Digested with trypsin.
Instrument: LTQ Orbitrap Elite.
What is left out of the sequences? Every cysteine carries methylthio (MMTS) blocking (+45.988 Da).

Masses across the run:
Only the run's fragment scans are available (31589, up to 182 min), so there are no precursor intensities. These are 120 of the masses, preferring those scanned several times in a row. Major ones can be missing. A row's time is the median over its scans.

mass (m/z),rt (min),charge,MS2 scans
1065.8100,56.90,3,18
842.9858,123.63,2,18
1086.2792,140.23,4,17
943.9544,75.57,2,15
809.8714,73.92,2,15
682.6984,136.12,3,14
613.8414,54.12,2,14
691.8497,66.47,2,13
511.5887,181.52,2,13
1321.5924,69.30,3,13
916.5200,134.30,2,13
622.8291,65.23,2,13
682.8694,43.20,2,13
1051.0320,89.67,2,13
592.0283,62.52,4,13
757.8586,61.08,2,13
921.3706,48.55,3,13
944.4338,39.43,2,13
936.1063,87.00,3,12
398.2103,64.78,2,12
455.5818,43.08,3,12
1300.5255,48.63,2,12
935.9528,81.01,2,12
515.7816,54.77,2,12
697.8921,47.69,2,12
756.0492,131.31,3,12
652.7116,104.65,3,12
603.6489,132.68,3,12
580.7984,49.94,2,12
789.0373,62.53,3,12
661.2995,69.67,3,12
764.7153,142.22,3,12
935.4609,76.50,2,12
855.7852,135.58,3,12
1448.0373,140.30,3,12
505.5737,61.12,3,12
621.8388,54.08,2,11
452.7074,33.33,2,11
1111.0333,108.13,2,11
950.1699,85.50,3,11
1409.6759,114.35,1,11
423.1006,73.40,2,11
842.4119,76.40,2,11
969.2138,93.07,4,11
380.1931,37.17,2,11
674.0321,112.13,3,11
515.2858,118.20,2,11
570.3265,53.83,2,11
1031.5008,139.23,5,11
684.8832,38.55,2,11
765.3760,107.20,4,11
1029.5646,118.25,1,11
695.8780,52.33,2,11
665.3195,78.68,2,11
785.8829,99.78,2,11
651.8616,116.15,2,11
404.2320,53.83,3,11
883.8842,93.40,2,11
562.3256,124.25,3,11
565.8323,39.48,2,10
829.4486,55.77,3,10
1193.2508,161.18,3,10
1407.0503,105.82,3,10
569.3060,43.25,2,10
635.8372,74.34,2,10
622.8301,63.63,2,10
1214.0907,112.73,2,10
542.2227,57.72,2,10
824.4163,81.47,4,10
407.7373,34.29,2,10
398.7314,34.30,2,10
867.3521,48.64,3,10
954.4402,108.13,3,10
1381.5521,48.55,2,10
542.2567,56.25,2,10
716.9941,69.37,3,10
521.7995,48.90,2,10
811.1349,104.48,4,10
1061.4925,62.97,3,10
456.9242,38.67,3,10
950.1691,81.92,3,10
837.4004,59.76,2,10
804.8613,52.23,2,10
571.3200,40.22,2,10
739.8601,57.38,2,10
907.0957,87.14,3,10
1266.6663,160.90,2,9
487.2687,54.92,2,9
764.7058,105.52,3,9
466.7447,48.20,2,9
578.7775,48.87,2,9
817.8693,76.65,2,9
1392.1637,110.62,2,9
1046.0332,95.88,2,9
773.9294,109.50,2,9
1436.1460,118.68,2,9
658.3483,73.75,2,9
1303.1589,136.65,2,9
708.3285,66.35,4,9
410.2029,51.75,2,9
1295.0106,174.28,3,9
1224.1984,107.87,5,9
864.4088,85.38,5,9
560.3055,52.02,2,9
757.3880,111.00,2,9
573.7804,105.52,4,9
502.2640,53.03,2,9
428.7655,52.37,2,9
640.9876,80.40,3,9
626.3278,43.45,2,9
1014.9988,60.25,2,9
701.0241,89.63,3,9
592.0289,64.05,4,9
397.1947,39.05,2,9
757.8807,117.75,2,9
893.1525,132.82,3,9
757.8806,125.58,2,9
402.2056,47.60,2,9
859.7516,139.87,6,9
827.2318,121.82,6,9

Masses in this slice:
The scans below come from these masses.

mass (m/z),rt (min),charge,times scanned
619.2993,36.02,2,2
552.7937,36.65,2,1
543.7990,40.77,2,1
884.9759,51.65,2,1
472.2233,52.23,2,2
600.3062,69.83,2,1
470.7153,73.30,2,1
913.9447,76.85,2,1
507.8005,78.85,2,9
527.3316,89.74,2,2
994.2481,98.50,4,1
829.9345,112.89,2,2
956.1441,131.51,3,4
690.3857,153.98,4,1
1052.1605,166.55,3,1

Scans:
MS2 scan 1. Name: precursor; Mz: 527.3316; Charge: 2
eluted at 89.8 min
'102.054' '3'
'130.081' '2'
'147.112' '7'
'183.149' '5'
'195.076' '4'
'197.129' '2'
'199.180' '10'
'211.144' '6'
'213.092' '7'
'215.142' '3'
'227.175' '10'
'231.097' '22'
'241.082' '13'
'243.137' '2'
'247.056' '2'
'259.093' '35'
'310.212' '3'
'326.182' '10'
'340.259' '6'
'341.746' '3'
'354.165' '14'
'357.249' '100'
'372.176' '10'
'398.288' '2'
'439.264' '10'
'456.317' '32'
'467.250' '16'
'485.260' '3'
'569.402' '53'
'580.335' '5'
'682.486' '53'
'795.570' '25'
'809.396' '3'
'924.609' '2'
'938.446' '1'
Putative peptide: EEIILVPLK (50%) or EEIILVPIK (50%)
Mass alone cannot separate the I and L versions.
Assignments for the first candidate:
a1: 102.054
y1: 147.112
int. PL-CO: 183.149
int. VP: 197.129
int. II-CO: 199.180
int. PL: 211.144
int. II: 227.175
a2: 231.097
b2-H2O: 241.082
b2: 259.093
int. LVP: 310.212
int. IIL: 340.259
y6++: 341.746
b3-H2O: 354.165
y3: 357.249
b3: 372.176
y7++: 398.288
y4: 456.317
b4-H2O: 467.250
b4: 485.260
y5: 569.402
b5-H2O: 580.335
y6: 682.486
y7: 795.570
y8: 924.609

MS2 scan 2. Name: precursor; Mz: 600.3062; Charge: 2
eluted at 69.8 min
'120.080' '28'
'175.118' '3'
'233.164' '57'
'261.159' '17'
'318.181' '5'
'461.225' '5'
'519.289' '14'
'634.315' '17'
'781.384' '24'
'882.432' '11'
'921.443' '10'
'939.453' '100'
Putative peptide: FLGTFDSASVR (99%)
Assignments:
imm. F: 120.080
y1: 175.118
a2: 233.164
b2: 261.159
b3: 318.181
y9-H2O++: 461.225
y5: 519.289
y6: 634.315
y7: 781.384
y8: 882.432
y9-H2O: 921.443
y9: 939.453

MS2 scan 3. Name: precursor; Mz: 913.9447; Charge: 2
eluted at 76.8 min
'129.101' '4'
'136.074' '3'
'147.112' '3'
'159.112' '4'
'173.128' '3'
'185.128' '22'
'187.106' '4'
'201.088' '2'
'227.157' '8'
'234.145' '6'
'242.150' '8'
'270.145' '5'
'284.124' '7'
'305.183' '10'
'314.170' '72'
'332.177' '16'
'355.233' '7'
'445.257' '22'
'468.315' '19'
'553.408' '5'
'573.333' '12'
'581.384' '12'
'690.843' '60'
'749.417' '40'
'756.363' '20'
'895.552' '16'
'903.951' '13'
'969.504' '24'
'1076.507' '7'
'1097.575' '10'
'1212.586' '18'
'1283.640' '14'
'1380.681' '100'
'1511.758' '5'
Putative peptide: LAEMPADQGYPAYLASK with an M+2 precursor (99%)
Assignments:
y1-H2O: 129.101
imm. Y: 136.074
y1: 147.112
b2: 185.128
int. AE: 201.088
y2: 234.145
int. PAD: 284.124
y3: 305.183
b3: 314.170
y13++: 690.843
y7: 749.417
y14++: 756.363
precursor-H2O++: 903.951
y9: 969.504
y10: 1097.575
y11: 1212.586
y12: 1283.640
y13: 1380.681

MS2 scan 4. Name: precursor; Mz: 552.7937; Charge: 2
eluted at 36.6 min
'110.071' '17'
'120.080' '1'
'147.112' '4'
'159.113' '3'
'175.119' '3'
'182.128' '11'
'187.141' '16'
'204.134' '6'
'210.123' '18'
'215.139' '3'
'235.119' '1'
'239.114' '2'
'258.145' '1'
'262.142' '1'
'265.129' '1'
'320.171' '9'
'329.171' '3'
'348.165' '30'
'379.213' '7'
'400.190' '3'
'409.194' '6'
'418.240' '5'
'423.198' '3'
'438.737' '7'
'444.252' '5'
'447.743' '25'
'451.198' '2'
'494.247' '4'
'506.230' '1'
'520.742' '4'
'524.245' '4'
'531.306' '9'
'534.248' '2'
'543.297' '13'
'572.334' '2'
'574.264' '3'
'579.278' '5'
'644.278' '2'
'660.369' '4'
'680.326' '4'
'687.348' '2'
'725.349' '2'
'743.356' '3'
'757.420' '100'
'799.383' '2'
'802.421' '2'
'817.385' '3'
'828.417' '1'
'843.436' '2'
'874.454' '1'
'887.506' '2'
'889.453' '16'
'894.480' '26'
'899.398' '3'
Putative peptide: [-17.0265]-QVHPEIGVSR (99%)
Assignments:
imm. H: 110.071
y1: 175.119
int. HP: 235.119
a3: 320.171
b3: 348.165
y7++: 379.213
y4: 418.240
y8-H2O++: 438.737
y8++: 447.743
b5: 574.264
y6: 660.369
b6: 687.348
y7: 757.420
b8: 843.436
y8: 894.480

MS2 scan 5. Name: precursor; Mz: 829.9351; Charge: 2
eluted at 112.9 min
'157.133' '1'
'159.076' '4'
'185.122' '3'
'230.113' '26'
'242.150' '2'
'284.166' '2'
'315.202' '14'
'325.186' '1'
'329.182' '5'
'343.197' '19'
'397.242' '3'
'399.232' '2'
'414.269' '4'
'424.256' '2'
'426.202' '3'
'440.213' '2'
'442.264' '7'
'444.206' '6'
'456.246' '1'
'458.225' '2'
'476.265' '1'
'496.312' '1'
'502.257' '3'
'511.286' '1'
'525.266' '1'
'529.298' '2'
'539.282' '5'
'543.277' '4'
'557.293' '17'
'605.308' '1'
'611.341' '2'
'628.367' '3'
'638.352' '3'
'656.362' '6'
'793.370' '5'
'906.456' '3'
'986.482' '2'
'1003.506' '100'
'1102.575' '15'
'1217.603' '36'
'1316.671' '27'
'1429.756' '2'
Putative peptide: TGAIVDVPIGMEMLGR (99%)
Assignments:
b2: 159.076
b3: 230.113
int. GAI: 242.150
a4: 315.202
b4-H2O: 325.186
b4: 343.197
a5: 414.269
b5-H2O: 424.256
b5: 442.264
y4: 476.265
y9++: 502.257
a6: 529.298
b6-H2O: 539.282
y10-NH3++: 543.277
b6: 557.293
y5: 605.308
a7: 628.367
b7-H2O: 638.352
b7: 656.362
y7: 793.370
y8: 906.456
y9-NH3: 986.482
y9: 1003.506
y10: 1102.575
y11: 1217.603
y12: 1316.671
y13: 1429.756

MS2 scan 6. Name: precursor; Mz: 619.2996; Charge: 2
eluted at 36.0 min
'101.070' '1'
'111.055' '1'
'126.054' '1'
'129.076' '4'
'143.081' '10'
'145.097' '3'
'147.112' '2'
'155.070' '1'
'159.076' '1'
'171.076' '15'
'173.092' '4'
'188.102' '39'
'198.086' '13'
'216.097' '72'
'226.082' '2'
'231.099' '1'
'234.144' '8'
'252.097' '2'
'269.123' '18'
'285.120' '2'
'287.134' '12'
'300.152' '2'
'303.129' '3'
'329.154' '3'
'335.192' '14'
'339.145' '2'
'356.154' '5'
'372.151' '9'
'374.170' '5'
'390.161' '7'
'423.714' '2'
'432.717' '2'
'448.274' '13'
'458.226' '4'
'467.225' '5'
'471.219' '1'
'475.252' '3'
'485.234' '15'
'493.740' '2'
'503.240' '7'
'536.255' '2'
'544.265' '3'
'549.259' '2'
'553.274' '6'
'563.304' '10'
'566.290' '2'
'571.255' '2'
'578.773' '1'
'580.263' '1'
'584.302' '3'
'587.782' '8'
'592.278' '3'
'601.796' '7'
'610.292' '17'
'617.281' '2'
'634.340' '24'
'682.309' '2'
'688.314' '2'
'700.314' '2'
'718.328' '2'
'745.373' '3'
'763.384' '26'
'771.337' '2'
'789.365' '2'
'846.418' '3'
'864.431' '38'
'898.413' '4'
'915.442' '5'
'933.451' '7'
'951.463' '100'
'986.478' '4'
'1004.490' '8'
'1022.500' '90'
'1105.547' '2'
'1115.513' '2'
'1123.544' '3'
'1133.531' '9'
Putative peptide: NTASTEADLTSK (99%)
Assignments:
int. TA-CO: 145.097
y1: 147.112
int. AS: 159.076
int. TA: 173.092
a2: 188.102
b2-H2O: 198.086
b2: 216.097
int. TE: 231.099
y2: 234.144
b3-H2O: 269.123
b3: 287.134
int. ADL: 300.152
y3: 335.192
b4-H2O: 356.154
b4: 374.170
y8-H2O++: 423.714
y8++: 432.717
y4: 448.274
y9-H2O++: 467.225
y10-NH3++: 503.240
y11-H2O++: 553.274
y5: 563.304
precursor-H2O++: 610.292
y6: 634.340
y7-H2O: 745.373
y7: 763.384
y8-H2O: 846.418
y8: 864.431
y9-H2O: 933.451
y9: 951.463
y10-H2O: 1004.490
y10: 1022.500
y11-H2O: 1105.547
y11: 1123.544

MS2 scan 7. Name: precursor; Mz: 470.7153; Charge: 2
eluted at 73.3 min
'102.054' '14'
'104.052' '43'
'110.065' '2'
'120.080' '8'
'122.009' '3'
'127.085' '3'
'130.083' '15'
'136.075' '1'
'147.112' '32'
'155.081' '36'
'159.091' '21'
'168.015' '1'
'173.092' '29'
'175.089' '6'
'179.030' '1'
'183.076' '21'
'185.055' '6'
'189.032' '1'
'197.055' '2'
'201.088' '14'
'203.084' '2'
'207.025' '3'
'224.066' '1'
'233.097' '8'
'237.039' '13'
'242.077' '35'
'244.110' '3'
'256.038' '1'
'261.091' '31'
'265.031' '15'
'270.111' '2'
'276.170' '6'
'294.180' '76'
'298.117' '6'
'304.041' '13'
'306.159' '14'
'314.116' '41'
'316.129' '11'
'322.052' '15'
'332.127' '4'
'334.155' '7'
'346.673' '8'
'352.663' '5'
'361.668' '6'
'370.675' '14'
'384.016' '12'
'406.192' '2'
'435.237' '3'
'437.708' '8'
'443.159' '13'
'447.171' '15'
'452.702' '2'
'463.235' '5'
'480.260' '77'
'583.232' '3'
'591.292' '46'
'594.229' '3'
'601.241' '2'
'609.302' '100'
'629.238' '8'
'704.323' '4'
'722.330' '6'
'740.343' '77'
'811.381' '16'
Putative peptide: EAMEWFK (99%)
Assignments:
a1: 102.054
imm. M: 104.052
imm. F: 120.080
y1: 147.112
imm. W: 159.091
a2: 173.092
int. AM-CO: 175.089
b2-H2O: 183.076
b2: 201.088
int. AM: 203.084
int. ME-CO: 233.097
int. ME: 261.091
y2-H2O: 276.170
y2: 294.180
int. EW-H2O: 298.117
int. WF-CO: 306.159
b3-H2O: 314.116
int. EW: 316.129
b3: 332.127
int. WF: 334.155
y5-H2O++: 361.668
y5++: 370.675
y6++: 406.192
b4-H2O: 443.159
int. MEW: 447.171
y3-NH3: 463.235
y3: 480.260
y4-H2O: 591.292
y4: 609.302
b5-H2O: 629.238
y5-H2O: 722.330
y5: 740.343
y6: 811.381

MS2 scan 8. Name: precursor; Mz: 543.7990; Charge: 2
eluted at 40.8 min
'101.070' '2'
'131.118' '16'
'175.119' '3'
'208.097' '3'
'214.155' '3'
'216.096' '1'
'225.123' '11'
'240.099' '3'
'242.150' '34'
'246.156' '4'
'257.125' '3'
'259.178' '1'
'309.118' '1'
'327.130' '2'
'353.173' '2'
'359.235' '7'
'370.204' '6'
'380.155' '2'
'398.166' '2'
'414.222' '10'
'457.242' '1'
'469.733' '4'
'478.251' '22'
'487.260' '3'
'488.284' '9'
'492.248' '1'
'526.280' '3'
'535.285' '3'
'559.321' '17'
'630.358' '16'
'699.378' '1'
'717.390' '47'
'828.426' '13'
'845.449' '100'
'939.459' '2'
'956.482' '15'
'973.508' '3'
Putative peptide: IQQQNTQVK (65%)
Assignments:
imm. Q: 101.070
a2: 214.155
int. NT: 216.096
b2-NH3: 225.123
b2: 242.150
int. QQ: 257.125
y7-H2O++: 414.222
y8-H2O++: 478.251
y8++: 487.260
precursor-NH3++: 535.285
y6-H2O: 699.378
y6: 717.390
y7-NH3: 828.426
y7: 845.449
y8-NH3: 956.482
y8: 973.508

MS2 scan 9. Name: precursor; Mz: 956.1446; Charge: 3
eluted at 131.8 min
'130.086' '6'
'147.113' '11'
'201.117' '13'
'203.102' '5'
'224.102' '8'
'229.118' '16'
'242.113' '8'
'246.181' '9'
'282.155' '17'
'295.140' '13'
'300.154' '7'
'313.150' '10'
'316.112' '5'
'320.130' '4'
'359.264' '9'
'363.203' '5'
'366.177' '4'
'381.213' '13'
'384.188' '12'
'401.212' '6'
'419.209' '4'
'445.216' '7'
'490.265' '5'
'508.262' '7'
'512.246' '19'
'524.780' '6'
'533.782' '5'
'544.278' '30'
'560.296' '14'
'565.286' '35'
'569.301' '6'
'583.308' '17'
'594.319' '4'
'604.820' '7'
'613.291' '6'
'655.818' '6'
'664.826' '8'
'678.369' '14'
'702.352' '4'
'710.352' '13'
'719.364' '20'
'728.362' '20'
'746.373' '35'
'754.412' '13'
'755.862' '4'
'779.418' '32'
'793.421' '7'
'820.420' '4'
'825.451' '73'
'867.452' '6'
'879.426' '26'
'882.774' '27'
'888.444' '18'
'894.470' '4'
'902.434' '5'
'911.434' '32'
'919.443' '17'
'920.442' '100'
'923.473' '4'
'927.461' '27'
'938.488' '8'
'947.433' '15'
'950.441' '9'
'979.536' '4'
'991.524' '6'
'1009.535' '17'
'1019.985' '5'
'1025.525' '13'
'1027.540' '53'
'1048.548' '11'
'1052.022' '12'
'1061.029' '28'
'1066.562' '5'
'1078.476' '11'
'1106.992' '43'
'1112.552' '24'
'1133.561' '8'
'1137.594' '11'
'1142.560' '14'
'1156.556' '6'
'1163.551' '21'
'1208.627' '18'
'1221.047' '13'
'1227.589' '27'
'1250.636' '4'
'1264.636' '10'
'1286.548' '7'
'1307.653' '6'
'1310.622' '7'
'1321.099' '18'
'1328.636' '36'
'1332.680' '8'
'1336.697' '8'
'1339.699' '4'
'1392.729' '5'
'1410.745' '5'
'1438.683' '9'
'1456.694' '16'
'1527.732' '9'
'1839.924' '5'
Putative peptide: unassigned

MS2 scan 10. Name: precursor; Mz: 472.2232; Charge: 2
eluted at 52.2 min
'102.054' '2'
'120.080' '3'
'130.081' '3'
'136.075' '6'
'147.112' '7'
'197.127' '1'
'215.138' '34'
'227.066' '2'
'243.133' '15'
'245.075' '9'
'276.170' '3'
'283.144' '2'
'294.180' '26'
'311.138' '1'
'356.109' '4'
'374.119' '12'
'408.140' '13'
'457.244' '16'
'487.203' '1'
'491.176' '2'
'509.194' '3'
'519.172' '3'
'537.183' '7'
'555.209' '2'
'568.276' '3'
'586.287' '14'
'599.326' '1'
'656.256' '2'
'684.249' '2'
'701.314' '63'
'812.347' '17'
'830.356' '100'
Putative peptide: IEDEYFK (99%)
Assignments:
imm. E: 102.054
imm. F: 120.080
imm. Y: 136.075
y1: 147.112
a2: 215.138
int. ED-H2O: 227.066
b2: 243.133
int. ED: 245.075
y2-H2O: 276.170
int. YF-CO: 283.144
y2: 294.180
int. YF: 311.138
int. EDE-H2O: 356.109
int. EDE: 374.119
int. DEY: 408.140
y3: 457.244
b4: 487.203
int. EDEY: 537.183
int. DEYF: 555.209
y4-H2O: 568.276
y4: 586.287
y5: 701.314
y6-H2O: 812.347
y6: 830.356

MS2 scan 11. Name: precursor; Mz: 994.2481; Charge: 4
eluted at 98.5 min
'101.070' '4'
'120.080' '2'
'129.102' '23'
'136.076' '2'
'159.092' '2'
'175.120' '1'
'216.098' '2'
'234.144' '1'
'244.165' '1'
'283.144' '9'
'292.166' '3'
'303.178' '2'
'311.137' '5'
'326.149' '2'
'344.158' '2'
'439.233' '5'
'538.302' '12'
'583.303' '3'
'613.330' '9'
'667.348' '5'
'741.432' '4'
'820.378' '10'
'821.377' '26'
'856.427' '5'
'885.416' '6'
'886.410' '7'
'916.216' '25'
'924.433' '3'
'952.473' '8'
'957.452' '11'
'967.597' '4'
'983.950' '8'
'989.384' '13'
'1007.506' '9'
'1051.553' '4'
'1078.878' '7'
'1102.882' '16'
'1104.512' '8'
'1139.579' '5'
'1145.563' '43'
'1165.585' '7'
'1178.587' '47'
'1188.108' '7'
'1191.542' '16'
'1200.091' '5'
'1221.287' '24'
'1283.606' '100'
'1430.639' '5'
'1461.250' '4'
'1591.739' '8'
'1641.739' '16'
Putative peptide: FYKVEAVDVNLKPASTFTNEKGETISFAQYYEQR with an M+1 precursor (85%)
Assignments:
imm. Q: 101.070
imm. F: 120.080
imm. Y: 136.076
y1: 175.120
a2: 283.144
y2: 303.178
b2: 311.137
b3: 439.233
b4: 538.302
b10++: 583.303
b5: 667.348
y6: 886.410
b8: 952.473
y7: 957.452
b9: 1051.553
y29+++: 1102.882
y8: 1104.512
b10: 1165.585
y9: 1191.542
y13: 1591.739

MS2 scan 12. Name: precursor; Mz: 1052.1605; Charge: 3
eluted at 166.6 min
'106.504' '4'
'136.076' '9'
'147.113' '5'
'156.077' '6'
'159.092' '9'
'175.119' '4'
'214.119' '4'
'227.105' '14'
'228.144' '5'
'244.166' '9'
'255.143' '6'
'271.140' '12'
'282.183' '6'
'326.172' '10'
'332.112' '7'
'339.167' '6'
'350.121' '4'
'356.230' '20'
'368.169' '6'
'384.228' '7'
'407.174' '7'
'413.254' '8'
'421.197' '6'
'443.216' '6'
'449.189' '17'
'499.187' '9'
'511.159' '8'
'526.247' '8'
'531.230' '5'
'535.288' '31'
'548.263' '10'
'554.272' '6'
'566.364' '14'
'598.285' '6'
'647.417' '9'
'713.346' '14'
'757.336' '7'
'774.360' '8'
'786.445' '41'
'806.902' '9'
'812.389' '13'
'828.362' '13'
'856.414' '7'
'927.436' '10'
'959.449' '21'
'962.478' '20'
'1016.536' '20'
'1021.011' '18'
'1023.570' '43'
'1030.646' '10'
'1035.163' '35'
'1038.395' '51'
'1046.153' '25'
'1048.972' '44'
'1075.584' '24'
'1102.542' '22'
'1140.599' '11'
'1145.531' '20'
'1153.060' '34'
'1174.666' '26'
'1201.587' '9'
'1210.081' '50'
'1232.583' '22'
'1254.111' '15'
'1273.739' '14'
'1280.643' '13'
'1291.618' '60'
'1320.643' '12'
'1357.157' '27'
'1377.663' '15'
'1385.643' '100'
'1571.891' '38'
Putative peptide: GGVGLGMYNTYESIVNFAHQSFQYALMR with an M+1 precursor (90%)
Assignments:
imm. Y: 136.076
y1: 175.119
b3: 214.119
b4: 271.140
a5: 356.230
b5: 384.228
b7-H2O: 554.272
y13++: 806.902
y14++: 856.414
y17++: 1021.011
precursor-NH3+++: 1046.153
y18++: 1102.542
y19++: 1153.060
y20-NH3++: 1201.587
y20++: 1210.081
y10: 1280.643
y21++: 1291.618
y22++: 1357.157
y23++: 1385.643

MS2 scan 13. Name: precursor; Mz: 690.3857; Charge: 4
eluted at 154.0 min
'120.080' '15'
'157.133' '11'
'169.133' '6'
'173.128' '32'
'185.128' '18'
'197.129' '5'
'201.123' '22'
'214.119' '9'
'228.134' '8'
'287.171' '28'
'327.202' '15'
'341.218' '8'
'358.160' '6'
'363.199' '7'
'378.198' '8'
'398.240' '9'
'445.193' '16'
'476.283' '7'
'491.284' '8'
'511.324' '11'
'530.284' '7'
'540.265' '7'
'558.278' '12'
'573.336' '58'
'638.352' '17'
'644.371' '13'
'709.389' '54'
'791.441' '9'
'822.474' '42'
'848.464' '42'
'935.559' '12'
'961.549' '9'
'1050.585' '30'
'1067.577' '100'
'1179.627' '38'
Putative peptide: LAVNLIPFPRLHFFMIGFAPLTSR with an M+1 precursor (70%) or LAVN[+0.9840]LIPFPRLHFFMIGFAPLTSR (15%)
Either deamidation, or the instrument picked a heavier isotope.
Assignments for the first candidate:
imm. F: 120.080
a2: 157.133
b2: 185.128
int. VN: 214.119
int. NL: 228.134
y5++: 287.171
int. VNL: 327.202
int. NLI: 341.218
y3: 363.199
b4: 398.240
y4: 476.283
b5: 511.324
y5: 573.336
y6: 644.371
y7: 791.441
y8: 848.464
y9: 961.549
y18++: 1067.577

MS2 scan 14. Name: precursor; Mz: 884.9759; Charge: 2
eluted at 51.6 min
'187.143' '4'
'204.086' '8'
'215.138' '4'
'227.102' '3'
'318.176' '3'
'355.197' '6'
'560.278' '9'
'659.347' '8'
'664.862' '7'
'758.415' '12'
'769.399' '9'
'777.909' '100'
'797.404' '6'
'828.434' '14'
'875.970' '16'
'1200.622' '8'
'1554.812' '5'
Putative peptide: ITPEKDDLVVVNQNGK (99%)
Assignments:
a2: 187.143
b2: 215.138
int. PE: 227.102
y3: 318.176
int. PEK: 355.197
y5: 560.278
y6: 659.347
y12++: 664.862
y7: 758.415
y14-NH3++: 769.399
y14++: 777.909
y15++: 828.434
precursor-H2O++: 875.970
y11: 1200.622
y14: 1554.812

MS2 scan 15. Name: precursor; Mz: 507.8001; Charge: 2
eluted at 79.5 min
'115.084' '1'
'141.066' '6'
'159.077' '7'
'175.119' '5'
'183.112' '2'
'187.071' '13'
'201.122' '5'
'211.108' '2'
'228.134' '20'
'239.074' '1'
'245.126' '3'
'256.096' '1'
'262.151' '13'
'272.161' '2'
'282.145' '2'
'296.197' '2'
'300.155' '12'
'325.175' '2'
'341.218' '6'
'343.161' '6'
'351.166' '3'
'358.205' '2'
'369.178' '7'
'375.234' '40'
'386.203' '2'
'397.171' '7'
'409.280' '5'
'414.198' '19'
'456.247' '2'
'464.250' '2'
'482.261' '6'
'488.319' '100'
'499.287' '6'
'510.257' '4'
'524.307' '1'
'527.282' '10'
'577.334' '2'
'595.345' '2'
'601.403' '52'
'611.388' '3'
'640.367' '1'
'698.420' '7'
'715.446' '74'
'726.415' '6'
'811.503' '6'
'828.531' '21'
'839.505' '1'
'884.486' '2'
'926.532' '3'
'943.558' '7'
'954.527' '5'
Putative peptide: ADLNIIISR (99%)
Assignments:
a2: 159.077
y1: 175.119
int. IS-H2O: 183.112
b2: 187.071
int. IS: 201.122
int. LN: 228.134
y2-NH3: 245.126
y2: 262.151
a3: 272.161
b3-H2O: 282.145
b3: 300.155
int. LNI: 341.218
int. DLN: 343.161
y3-NH3: 358.205
y3: 375.234
a4: 386.203
b4-NH3: 397.171
b4: 414.198
int. DLNI: 456.247
y4: 488.319
precursor-NH3++: 499.287
b5-NH3: 510.257
b5: 527.282
y5: 601.403
b6: 640.367
y6-NH3: 698.420
y6: 715.446
y7-NH3: 811.503
y7: 828.531
y8-NH3: 926.532
y8: 943.558

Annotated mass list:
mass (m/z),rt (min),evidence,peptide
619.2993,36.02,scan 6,NTASTEADLTSK
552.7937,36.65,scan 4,[-17.0265]-QVHPEIGVSR
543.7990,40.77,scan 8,IQQQNTQVK (uncertain)
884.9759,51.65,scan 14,ITPEKDDLVVVNQNGK
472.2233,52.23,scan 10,IEDEYFK
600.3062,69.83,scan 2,FLGTFDSASVR
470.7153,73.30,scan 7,EAMEWFK
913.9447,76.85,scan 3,LAEMPADQGYPAYLASK with an M+2 precursor
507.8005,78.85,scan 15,ADLNIIISR
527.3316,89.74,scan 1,EEIILVPLK (I or L uncertain)
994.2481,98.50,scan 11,FYKVEAVDVNLKPASTFTNEKGETISFAQYYEQR with an M+1 precursor
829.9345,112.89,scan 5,TGAIVDVPIGMEMLGR
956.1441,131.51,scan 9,no label
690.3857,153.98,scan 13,LAVNLIPFPRLHFFMIGFAPLTSR with an M+1 precursor (uncertain)
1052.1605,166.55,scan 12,GGVGLGMYNTYESIVNFAHQSFQYALMR with an M+1 precursor